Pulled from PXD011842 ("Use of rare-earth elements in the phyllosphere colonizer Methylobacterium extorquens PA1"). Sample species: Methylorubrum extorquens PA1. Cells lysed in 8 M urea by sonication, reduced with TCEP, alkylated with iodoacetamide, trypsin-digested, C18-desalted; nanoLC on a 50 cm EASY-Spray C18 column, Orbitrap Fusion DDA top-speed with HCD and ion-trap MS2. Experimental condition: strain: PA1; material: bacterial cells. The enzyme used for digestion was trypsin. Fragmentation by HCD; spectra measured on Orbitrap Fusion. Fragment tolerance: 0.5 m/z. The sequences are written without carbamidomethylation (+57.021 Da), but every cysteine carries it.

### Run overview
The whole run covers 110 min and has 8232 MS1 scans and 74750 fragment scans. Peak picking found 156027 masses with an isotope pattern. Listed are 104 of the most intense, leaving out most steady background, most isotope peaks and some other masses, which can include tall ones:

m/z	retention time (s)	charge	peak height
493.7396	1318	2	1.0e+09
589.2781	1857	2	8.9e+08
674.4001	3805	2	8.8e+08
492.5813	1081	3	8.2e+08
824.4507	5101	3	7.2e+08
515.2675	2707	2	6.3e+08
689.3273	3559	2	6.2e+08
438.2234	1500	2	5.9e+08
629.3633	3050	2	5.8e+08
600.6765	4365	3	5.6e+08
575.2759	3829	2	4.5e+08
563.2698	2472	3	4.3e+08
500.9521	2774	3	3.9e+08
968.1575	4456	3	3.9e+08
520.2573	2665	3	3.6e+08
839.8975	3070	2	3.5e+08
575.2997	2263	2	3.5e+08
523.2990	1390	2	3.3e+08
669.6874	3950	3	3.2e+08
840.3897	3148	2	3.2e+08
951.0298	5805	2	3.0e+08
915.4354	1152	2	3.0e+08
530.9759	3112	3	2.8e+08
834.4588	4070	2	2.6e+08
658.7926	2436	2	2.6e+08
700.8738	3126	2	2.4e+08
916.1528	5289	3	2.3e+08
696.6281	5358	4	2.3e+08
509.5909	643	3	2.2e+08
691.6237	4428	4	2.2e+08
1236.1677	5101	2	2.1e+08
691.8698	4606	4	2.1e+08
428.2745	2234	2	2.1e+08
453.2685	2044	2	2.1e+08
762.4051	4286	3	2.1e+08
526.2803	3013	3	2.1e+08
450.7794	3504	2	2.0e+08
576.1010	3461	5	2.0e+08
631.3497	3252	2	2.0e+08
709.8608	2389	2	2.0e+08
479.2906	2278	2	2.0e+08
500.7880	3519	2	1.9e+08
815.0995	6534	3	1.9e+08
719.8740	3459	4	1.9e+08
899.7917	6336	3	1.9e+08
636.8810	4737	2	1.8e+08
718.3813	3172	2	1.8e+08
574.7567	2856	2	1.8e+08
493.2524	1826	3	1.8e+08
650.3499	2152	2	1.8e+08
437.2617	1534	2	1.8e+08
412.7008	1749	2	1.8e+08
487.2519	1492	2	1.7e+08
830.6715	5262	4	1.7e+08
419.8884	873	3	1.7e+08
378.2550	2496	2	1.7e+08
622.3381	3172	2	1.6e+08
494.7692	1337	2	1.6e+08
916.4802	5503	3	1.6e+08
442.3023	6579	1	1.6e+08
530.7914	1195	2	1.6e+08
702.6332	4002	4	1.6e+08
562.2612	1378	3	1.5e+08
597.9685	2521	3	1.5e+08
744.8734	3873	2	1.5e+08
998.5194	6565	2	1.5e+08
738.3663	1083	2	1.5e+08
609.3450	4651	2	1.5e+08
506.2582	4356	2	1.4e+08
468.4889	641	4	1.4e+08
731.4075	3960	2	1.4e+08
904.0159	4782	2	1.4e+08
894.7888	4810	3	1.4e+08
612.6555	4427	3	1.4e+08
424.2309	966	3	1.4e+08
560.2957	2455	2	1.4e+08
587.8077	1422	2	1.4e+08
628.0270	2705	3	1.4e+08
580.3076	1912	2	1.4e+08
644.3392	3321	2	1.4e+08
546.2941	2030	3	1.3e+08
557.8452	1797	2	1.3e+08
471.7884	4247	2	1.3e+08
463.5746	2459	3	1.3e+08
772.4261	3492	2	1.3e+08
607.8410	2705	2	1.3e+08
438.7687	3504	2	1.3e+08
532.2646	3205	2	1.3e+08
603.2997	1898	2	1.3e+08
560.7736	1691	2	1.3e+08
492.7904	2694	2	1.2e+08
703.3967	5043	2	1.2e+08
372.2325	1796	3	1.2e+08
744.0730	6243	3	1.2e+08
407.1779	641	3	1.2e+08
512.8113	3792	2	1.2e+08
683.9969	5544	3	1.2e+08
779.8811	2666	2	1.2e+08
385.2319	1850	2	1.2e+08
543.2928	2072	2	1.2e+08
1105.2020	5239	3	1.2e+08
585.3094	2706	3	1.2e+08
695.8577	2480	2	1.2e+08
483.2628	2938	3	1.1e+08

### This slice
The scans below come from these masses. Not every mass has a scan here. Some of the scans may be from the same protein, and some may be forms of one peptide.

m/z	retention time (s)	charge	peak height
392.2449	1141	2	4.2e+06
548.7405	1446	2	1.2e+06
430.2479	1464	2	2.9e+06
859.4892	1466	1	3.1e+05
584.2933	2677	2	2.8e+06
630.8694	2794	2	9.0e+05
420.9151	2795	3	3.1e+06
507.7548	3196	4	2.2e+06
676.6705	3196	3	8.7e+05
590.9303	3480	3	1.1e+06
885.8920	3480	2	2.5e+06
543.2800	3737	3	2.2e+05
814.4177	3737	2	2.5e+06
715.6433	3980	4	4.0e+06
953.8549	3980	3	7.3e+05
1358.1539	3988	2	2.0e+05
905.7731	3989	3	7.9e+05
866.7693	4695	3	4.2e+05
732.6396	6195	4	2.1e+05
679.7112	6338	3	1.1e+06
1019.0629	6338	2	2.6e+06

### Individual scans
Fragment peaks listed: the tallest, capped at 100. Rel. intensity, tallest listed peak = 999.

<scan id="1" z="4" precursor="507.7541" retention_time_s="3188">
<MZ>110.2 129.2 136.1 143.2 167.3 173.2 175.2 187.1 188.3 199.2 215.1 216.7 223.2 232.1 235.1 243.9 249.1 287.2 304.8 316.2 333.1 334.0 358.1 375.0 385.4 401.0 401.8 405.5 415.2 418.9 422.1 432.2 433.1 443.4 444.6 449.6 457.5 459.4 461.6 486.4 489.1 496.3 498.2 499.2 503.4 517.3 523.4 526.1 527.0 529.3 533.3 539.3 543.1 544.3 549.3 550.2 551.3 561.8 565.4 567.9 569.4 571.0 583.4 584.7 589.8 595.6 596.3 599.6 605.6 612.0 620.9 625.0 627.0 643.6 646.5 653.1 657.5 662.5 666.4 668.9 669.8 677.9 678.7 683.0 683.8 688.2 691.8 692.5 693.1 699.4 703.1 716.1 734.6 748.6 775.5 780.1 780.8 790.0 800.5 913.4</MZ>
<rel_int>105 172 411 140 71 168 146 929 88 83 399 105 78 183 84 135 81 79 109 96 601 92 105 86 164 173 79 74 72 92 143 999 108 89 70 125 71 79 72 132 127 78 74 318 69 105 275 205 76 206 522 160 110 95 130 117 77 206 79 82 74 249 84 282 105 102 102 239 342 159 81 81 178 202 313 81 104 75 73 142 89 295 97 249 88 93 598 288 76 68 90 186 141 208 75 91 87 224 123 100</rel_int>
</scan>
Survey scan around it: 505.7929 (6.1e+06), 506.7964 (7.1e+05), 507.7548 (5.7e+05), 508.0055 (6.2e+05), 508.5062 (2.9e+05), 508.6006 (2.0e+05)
Best match: TLLDHGYLHGDCLTVTGR
P(correct): 0.99
Protein: Dihydroxy-acid dehydratase (ilvD, A0A1P8QVI2, Methylorubrum extorquens)
Assigned peaks: 136.1 immonium Y | 175.2 y1 | 187.1 a2 | 215.1 b2 | 232.1 y2 | 316.2 y3-NH3 | 333.1 y3 | 432.2 y4 | 433.1 y4 M+1 | 499.2 b13(3+) | 533.3 y5 | 605.6 y16(3+) | 612.0 b11(2+) | 646.5 y6 | 691.8 b12(2+) | 748.6 b13(2+) | 800.5 b7 | 913.4 b8

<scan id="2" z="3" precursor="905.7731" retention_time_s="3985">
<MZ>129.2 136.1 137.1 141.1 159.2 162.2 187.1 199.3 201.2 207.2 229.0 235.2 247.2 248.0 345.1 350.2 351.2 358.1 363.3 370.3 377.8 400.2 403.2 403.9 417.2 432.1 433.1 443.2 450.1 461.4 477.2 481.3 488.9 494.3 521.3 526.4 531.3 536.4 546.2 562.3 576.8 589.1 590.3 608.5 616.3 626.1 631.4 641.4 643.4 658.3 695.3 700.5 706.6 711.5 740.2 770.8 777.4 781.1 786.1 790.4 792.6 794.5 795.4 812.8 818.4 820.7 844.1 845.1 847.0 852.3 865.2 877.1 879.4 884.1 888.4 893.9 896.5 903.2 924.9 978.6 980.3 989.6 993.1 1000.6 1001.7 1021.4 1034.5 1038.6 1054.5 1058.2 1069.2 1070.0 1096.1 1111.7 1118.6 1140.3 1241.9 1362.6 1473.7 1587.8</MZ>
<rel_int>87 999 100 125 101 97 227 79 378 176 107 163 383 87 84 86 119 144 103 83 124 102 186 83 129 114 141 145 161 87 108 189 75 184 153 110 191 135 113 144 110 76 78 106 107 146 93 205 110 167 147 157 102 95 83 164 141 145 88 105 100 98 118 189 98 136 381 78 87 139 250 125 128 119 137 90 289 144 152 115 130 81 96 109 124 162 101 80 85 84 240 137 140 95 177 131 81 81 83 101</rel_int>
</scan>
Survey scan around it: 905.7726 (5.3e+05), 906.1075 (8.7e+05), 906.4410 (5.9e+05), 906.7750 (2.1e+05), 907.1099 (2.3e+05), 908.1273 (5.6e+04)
Best match: YAQSVGPAVNGAVTHPGGAGETNVYADI
P(correct): 0.90
Protein: Dihydroxy-acid dehydratase (ilvD, A0A1P8QVI2, Methylorubrum extorquens)
Assigned peaks: 136.1 immonium Y | 207.2 a2 | 235.2 b2 | 247.2 y2 | 345.1 b3-H2O | 363.3 b3 | 450.1 b4 | 481.3 y4 | 531.3 b5-H2O | 589.1 b6-NH3 | 795.4 y7 | 865.2 y18(2+) | 896.5 b20(2+) | 1034.5 y10-H2O

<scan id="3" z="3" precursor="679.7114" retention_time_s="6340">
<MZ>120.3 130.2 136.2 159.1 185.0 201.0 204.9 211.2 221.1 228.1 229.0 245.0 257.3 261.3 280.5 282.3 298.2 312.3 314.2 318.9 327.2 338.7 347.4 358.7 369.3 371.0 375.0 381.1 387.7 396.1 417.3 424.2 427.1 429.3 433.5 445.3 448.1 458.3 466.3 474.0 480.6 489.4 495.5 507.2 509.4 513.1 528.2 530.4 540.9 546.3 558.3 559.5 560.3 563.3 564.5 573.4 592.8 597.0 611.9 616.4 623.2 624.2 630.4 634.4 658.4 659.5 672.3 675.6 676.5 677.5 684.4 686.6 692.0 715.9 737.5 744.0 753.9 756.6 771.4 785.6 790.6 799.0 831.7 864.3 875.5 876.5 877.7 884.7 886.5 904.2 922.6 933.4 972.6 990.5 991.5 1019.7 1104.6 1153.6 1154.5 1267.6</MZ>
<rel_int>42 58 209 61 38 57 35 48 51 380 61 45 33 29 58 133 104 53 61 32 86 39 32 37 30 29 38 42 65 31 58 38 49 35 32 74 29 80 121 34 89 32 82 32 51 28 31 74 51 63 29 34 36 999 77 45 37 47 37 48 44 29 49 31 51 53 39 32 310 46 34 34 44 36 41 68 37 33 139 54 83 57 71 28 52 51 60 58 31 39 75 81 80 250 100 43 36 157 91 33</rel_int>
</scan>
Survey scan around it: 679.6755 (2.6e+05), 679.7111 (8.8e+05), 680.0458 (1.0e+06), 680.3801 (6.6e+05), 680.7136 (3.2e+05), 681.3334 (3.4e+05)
Best match: LNVPSIFIYGGSILPGSFR
P(correct): 0.99
Protein: Dihydroxy-acid dehydratase (ilvD, A0A1P8QVI2, Methylorubrum extorquens)
Assigned peaks: 136.2 immonium Y | 228.1 b2 | 282.3 y5(2+) | 327.2 b3 | 424.2 b4 | 458.3 y9-H2O(2+) | 466.3 y4 | 495.5 y10(2+) | 563.3 y5 | 676.5 y6 | 677.5 y6 M+1 | 771.4 b7 | 933.4 y9 | 972.6 y10-H2O | 990.5 y10 | 991.5 y10 M+1 | 1104.6 b10 | 1153.6 y11 | 1154.5 y11 M+1

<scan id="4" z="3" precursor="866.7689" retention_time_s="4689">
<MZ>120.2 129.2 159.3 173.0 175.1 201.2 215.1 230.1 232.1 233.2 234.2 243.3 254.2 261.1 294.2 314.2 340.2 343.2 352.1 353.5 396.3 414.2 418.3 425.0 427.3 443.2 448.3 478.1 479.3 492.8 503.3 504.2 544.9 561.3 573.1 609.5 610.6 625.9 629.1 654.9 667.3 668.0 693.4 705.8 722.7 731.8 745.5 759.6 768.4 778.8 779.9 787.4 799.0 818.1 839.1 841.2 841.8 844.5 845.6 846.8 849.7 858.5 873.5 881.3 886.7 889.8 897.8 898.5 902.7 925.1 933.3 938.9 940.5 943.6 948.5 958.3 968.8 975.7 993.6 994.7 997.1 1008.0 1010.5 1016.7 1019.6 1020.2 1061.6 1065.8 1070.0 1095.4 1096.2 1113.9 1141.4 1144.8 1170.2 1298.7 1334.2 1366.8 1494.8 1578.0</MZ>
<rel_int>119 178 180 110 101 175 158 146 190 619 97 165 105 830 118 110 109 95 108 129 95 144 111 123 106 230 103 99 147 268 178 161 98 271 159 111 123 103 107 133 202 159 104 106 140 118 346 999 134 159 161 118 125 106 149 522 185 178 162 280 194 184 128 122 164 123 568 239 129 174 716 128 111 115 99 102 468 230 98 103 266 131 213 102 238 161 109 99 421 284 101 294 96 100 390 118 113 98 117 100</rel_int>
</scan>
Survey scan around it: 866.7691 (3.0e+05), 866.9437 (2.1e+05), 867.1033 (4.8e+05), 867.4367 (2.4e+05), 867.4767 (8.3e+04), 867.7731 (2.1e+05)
Best match: EMLSTTAALYGQGMGDKVALITDGR
P(correct): 0.99
Protein: Dihydroxy-acid dehydratase (ilvD, A0A1P8QVI2, Methylorubrum extorquens)
Assigned peaks: 175.1 y1 | 215.1 y2-NH3 | 232.1 y2 | 233.2 a2 | 261.1 b2 | 443.2 b4-H2O | 448.3 y4 | 561.3 y5 | 667.3 y13(2+) | 745.5 y7 | 759.6 y15(2+) | 787.4 b8-H2O | 841.2 y16(2+) | 844.5 y8 | 897.8 y17(2+) | 933.3 y18(2+) | 968.8 y19(2+) | 1070.0 y21(2+) | 1144.8 y11

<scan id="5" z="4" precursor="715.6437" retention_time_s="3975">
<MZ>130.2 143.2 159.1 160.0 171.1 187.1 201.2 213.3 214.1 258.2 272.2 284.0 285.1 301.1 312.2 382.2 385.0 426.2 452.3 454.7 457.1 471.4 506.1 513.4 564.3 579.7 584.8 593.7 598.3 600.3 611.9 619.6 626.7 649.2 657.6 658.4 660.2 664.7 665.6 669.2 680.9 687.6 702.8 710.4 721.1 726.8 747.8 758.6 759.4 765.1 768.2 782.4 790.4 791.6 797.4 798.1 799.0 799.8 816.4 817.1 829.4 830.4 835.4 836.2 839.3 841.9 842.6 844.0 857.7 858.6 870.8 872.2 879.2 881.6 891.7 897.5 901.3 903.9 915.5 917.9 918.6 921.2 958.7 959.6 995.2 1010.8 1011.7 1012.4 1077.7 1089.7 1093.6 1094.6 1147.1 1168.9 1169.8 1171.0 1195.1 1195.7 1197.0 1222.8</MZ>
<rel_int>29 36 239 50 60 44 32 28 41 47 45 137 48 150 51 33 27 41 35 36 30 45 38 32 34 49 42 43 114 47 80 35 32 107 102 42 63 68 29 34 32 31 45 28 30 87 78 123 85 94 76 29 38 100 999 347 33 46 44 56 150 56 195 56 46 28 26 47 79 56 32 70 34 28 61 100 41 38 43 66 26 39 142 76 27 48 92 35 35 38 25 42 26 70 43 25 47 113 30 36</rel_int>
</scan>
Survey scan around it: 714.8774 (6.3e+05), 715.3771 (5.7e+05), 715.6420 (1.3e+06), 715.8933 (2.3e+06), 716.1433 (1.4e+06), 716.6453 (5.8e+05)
Best match: VAWNPDQDVVRPADKPITVTGGVVGLR
P(correct): 0.99
Protein: Dihydroxy-acid dehydratase (ilvD, A0A1P8QVI2, Methylorubrum extorquens)
Assigned peaks: 143.2 a2 | 159.1 immonium W | 301.1 y6(2+) | 471.4 b4 | 649.2 y13(2+) | 657.6 y7 | 658.4 y7 M+1 | 726.8 y21(3+) | 758.6 y8 | 765.1 y22(3+) | 797.4 y23(3+) | 829.4 y24-H2O(3+) | 835.4 y24(3+) | 857.7 y9 | 858.6 y9 M+1 | 897.5 y25(3+) | 958.7 y10 | 959.6 y10 M+1 | 1168.9 y12 | 1169.8 y12 M+1

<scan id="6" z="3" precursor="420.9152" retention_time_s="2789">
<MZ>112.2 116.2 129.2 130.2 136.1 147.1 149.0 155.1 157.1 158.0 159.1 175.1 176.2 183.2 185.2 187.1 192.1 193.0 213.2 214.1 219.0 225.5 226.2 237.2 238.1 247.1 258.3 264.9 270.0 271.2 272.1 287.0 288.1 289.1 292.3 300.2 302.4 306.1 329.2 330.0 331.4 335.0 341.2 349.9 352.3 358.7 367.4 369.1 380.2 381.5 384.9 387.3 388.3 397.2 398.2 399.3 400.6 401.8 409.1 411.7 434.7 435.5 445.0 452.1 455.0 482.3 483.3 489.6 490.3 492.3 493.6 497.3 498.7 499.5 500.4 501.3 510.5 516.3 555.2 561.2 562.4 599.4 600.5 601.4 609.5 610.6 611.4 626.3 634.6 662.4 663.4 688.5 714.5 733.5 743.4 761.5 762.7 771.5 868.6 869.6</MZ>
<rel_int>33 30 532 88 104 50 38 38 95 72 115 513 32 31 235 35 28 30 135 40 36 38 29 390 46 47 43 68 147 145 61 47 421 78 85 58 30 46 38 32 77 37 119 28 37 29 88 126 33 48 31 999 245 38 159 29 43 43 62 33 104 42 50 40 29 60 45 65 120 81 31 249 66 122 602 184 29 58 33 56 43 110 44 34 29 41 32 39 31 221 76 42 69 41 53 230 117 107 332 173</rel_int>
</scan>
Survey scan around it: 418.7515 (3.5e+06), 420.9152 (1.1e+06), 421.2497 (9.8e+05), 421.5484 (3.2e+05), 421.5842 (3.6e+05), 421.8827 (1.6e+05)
Best match: TYKPGDVLVIR
P(correct): 0.99
Protein: Dihydroxy-acid dehydratase (ilvD, A0A1P8QVI2, Methylorubrum extorquens)
Assigned peaks: 136.1 immonium Y | 157.1 y1-H2O | 175.1 y1 | 237.2 a2 | 288.1 y2 | 387.3 y3 | 388.3 y3 M+1 | 434.7 y8(2+) | 490.3 b4 | 500.4 y4 | 501.3 y4 M+1 | 599.4 y5 | 600.5 y5 M+1 | 662.4 b6 | 663.4 b6 M+1 | 714.5 y6 | 761.5 b7 | 762.7 b7 M+1 | 771.5 y7 | 868.6 y8 | 869.6 y8 M+1

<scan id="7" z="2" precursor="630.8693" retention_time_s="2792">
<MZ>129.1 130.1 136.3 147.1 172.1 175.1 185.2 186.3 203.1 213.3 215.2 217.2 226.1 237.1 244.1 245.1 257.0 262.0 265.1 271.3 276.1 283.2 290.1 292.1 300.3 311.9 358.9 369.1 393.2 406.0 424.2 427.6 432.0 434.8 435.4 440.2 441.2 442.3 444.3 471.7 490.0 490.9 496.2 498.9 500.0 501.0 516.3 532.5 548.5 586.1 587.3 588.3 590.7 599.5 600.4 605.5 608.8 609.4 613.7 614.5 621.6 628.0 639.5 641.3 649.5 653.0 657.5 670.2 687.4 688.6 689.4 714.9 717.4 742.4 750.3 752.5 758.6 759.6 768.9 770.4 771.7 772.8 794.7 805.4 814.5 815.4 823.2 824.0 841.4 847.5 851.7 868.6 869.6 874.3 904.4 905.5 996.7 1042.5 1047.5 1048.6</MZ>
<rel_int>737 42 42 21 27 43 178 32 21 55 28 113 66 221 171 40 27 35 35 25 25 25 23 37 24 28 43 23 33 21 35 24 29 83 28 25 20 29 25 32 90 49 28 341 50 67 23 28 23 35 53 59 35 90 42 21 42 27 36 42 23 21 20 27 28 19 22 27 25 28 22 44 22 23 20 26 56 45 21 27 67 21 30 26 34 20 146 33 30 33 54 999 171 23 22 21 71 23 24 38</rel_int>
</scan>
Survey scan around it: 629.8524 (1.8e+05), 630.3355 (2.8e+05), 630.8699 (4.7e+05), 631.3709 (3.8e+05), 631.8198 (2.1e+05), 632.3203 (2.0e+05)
The same neutral mass as scan 6, at another charge and at about the same time. Recurring here: scan 6's y1, y5, y8 and y8(2+).
Best match: TYKPGDVLVIR
P(correct): 0.99
Protein: Dihydroxy-acid dehydratase (ilvD, A0A1P8QVI2, Methylorubrum extorquens)
Assigned peaks: 136.3 immonium Y | 175.1 y1 | 237.1 a2 | 265.1 b2 | 271.3 y2-NH3 | 393.2 b3 | 434.8 y8(2+) | 490.0 y9-H2O(2+) or b4 | 498.9 y9(2+) | 599.5 y5 | 600.4 y5 M+1 | 868.6 y8 | 869.6 y8 M+1 | 996.7 y9

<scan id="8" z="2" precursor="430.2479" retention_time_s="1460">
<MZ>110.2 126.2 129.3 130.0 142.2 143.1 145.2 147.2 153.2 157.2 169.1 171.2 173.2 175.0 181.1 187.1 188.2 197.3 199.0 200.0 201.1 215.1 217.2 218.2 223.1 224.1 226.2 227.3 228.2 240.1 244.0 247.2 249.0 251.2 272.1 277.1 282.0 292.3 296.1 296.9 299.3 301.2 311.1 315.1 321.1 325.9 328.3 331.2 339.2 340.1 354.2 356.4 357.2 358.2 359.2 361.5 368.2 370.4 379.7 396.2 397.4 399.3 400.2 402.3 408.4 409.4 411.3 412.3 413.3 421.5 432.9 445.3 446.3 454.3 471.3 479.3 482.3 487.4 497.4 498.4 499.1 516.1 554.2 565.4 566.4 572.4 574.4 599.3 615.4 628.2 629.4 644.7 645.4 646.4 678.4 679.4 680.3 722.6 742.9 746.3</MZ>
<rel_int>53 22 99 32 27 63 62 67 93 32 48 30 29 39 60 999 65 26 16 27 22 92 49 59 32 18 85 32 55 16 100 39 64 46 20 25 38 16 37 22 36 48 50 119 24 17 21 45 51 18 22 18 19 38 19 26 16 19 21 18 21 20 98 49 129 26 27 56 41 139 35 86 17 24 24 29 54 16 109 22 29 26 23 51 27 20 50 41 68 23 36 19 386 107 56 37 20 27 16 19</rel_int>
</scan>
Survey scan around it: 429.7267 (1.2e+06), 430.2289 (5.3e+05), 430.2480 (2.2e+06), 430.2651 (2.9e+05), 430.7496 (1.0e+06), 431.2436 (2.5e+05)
Best match: TIAENLAK
P(correct): 0.98
Protein: Dihydroxy-acid dehydratase (ilvD, A0A1P8QVI2, Methylorubrum extorquens)
Assigned peaks: 147.2 y1 | 187.1 a2 | 215.1 b2 | 218.2 y2 | 331.2 y3 | 421.5 prec-H2O(2+) | 445.3 y4 | 446.3 y4 M+1 | 574.4 y5 | 645.4 y6 | 646.4 y6 M+1

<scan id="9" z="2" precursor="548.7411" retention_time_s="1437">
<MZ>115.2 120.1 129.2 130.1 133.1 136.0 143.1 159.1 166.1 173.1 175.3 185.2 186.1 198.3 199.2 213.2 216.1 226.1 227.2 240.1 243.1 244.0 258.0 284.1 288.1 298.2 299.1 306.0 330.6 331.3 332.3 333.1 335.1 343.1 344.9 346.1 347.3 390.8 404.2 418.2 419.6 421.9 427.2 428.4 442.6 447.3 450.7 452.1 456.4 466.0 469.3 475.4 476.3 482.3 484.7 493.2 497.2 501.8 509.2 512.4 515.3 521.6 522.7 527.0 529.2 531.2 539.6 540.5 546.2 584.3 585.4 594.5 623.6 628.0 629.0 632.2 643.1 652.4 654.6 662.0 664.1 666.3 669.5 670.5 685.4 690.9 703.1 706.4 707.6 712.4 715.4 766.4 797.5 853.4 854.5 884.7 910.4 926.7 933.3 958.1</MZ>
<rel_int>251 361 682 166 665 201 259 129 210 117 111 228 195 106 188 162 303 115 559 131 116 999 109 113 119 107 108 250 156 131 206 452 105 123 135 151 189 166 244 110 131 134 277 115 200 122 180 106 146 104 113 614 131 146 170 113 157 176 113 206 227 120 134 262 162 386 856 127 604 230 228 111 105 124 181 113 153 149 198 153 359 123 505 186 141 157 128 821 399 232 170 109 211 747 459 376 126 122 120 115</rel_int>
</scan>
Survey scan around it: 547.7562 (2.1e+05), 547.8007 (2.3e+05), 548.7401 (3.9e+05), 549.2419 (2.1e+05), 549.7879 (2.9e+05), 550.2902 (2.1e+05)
Best match: DQFCAAAGEK
P(correct): 0.99
Protein: Dihydroxy-acid dehydratase (ilvD, A0A1P8QVI2, Methylorubrum extorquens)
Assigned peaks: 120.1 immonium F | 129.2 y1-H2O | 216.1 a2 | 226.1 b2-H2O | 227.2 b2-NH3 | 244.0 b2 | 333.1 y3 | 404.2 y4 | 475.4 y5 | 476.3 y5 M+1 | 539.6 prec-H2O(2+) | 546.2 y6 | 706.4 y7 | 707.6 y7 M+1 | 853.4 y8 | 854.5 y8 M+1 | 933.3 b9-NH3

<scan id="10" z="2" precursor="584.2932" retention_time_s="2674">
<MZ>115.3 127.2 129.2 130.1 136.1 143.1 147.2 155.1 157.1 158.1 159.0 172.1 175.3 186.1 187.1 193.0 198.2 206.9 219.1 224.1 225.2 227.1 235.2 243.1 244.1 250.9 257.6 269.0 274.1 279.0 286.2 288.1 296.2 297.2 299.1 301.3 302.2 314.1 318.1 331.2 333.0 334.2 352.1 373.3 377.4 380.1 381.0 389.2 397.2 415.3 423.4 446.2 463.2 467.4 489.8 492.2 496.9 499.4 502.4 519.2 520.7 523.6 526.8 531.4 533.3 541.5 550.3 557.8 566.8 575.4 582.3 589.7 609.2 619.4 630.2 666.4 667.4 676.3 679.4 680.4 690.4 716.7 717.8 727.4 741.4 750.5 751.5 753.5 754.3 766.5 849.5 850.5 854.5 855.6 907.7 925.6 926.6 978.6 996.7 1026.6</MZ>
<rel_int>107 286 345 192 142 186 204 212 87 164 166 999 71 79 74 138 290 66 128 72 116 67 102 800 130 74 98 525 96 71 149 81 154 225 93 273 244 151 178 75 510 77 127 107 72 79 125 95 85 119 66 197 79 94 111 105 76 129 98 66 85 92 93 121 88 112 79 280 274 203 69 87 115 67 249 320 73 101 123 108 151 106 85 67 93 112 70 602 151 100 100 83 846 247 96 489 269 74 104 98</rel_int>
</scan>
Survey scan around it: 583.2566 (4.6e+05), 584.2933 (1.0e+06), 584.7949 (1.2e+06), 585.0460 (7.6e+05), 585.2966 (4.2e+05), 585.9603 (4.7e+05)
Best match: GNAATSGYLWK
P(correct): 0.99
Protein: Dihydroxy-acid dehydratase (ilvD, A0A1P8QVI2, Methylorubrum extorquens)
Assigned peaks: 129.2 y1-H2O | 136.1 immonium Y | 147.2 y1 | 155.1 b2-NH3 | 159.0 immonium W | 172.1 b2 | 225.2 b3-H2O | 243.1 b3 | 286.2 a4 | 296.2 b4-H2O | 297.2 b4-NH3 | 314.1 b4 | 377.4 y6(2+) | 397.2 b5-H2O | 415.3 b5 | 446.2 y3 | 463.2 y8(2+) | 502.4 b6 | 575.4 prec-H2O(2+) | 609.2 y4 | 666.4 y5 | 667.4 y5 M+1 | 753.5 y6 | 854.5 y7 | 855.6 y7 M+1 | 925.6 y8 | 926.6 y8 M+1 | 978.6 y9-H2O

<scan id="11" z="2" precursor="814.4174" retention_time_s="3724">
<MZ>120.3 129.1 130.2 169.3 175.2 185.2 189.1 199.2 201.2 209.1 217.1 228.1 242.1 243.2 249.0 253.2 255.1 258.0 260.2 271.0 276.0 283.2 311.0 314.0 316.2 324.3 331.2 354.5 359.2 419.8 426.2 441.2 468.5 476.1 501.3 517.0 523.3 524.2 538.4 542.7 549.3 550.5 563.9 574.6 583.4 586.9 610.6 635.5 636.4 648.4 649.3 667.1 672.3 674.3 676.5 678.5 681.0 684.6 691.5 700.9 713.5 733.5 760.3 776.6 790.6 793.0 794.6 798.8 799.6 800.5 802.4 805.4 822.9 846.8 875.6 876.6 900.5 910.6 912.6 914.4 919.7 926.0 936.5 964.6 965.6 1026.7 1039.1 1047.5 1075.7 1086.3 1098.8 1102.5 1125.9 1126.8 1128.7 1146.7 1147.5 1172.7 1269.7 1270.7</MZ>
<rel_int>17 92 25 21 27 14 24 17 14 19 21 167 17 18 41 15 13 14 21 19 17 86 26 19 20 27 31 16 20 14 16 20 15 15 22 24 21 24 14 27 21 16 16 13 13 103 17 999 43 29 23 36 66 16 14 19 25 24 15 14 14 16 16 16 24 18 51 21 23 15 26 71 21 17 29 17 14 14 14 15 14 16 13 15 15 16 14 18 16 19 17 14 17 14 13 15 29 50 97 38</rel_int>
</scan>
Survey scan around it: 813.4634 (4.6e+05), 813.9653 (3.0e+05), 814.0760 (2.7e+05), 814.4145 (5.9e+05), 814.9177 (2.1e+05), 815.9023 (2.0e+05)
Best match: VAGMPPEAQVFTGPAR
P(correct): 0.99
Protein: Dihydroxy-acid dehydratase (ilvD, A0A1P8QVI2, Methylorubrum extorquens)
Assigned peaks: 175.2 y1 | 228.1 b3 | 331.2 a4 | 501.3 y5 | 586.9 y11(2+) | 635.5 y12(2+) | 648.4 y6 | 805.4 prec-H2O(2+) | 875.6 y8 | 876.6 y8 M+1 | 1172.7 y11 | 1269.7 y12 | 1270.7 y12 M+1

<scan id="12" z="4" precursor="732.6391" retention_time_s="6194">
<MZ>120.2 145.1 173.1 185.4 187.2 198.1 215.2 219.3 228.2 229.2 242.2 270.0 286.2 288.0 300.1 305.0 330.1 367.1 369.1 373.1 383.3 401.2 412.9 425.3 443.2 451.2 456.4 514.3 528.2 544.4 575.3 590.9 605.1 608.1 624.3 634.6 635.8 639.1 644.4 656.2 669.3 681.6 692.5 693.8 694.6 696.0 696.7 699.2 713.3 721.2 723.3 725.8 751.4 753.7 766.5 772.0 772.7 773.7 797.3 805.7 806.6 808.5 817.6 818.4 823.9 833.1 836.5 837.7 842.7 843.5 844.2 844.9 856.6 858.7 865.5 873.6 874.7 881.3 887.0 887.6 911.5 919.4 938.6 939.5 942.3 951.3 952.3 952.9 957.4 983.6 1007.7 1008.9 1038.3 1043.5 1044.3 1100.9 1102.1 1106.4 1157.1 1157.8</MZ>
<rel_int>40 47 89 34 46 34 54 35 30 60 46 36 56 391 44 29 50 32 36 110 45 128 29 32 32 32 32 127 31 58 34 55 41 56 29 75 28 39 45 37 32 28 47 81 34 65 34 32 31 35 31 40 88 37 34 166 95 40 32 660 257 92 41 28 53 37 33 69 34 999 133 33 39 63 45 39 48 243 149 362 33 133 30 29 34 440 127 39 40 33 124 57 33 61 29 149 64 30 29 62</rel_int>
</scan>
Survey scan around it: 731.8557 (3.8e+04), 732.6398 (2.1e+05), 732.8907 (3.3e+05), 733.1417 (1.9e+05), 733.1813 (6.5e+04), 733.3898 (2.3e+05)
Best match: DGDIITLDAIKGTLDVALSDEELAQRR
P(correct): 0.99
Protein: Dihydroxy-acid dehydratase (ilvD, A0A1P8QVI2, Methylorubrum extorquens)
Assigned peaks: 173.1 b2 | 288.0 b3 | 373.1 a4 | 401.2 b4 | 514.3 b5 | 693.8 y12(2+) | 751.4 y13(2+) | 805.7 y22(3+) | 843.5 b8 or y23(3+) | 881.3 y24(3+) | 887.0 y16(2+) | 919.4 y25(3+) | 951.3 y17(2+) | 1007.7 y18(2+) | 1100.9 y20(2+)

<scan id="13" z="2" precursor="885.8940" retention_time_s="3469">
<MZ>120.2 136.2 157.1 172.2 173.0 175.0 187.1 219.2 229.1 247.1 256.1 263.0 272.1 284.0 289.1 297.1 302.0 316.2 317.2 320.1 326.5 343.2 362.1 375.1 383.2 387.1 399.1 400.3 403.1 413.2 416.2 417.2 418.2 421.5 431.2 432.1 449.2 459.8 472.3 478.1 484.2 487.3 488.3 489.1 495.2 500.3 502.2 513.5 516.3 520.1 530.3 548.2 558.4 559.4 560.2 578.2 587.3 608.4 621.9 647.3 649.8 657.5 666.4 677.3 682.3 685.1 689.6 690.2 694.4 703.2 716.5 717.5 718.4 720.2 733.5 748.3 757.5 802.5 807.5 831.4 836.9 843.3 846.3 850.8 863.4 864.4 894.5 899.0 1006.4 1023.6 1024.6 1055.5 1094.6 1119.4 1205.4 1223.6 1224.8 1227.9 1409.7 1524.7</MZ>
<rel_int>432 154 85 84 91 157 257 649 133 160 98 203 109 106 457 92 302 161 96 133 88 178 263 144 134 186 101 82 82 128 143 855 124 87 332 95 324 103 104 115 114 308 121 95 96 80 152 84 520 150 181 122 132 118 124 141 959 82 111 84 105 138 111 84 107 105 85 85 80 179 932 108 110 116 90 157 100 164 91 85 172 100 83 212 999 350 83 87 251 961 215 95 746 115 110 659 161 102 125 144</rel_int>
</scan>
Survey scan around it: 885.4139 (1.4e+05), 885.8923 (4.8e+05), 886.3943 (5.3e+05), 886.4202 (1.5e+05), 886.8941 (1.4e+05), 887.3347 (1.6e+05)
Best match: VFDGEEACFEAVQNR
P(correct): 0.99
Protein: Dihydroxy-acid dehydratase (ilvD, A0A1P8QVI2, Methylorubrum extorquens)
Assigned peaks: 120.2 immonium F | 157.1 y1-H2O | 175.0 y1 | 219.2 a2 | 229.1 b2-H2O | 247.1 b2 | 272.1 y2-NH3 | 289.1 y2 | 362.1 b3 | 417.2 y3 | 418.2 y3 M+1 | 516.3 y4 | 530.3 b5-H2O | 548.2 b5 | 587.3 y5 | 677.3 b6 | 716.5 y6 | 717.5 y6 M+1 | 748.3 b7 | 863.4 y7 | 864.4 y7 M+1 | 1023.6 y8 | 1024.6 y8 M+1 | 1055.5 b9 | 1094.6 y9 | 1223.6 y10 | 1224.8 y10 M+1 | 1409.7 y12 | 1524.7 y13

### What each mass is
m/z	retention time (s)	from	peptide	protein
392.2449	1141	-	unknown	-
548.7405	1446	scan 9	DQFCAAAGEK	ilvD
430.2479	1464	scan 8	TIAENLAK	ilvD
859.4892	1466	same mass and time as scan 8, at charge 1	TIAENLAK	ilvD
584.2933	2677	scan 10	GNAATSGYLWK	ilvD
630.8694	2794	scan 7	TYKPGDVLVIR	ilvD
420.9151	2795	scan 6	TYKPGDVLVIR	ilvD
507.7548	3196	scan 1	TLLDHGYLHGDCLTVTGR	ilvD
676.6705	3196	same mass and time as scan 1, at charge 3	TLLDHGYLHGDCLTVTGR	ilvD
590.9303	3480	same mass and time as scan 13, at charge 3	VFDGEEACFEAVQNR	ilvD
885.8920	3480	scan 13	VFDGEEACFEAVQNR	ilvD
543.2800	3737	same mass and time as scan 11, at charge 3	VAGMPPEAQVFTGPAR	ilvD
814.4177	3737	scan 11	VAGMPPEAQVFTGPAR	ilvD
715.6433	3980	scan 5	VAWNPDQDVVRPADKPITVTGGVVGLR	ilvD
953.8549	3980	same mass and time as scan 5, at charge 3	VAWNPDQDVVRPADKPITVTGGVVGLR	ilvD
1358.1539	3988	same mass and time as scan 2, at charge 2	YAQSVGPAVNGAVTHPGGAGETNVYADI	ilvD
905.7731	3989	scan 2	YAQSVGPAVNGAVTHPGGAGETNVYADI	ilvD
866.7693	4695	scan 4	EMLSTTAALYGQGMGDKVALITDGR	ilvD
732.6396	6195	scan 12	DGDIITLDAIKGTLDVALSDEELAQRR	ilvD
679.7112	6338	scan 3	LNVPSIFIYGGSILPGSFR	ilvD
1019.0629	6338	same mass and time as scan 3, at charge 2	LNVPSIFIYGGSILPGSFR	ilvD

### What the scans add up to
- Scans 1, 2, 3, 4, 5, 6, 7, 8, 9, 10, 11, 12 and 13: 12 peptides of Dihydroxy-acid dehydratase (ilvD, A0A1P8QVI2, Methylorubrum extorquens). These scans cover residues 143-161, 235-244, 336-388, 400-441, 453-477, 505-531 and 538-576 of its 576 residues.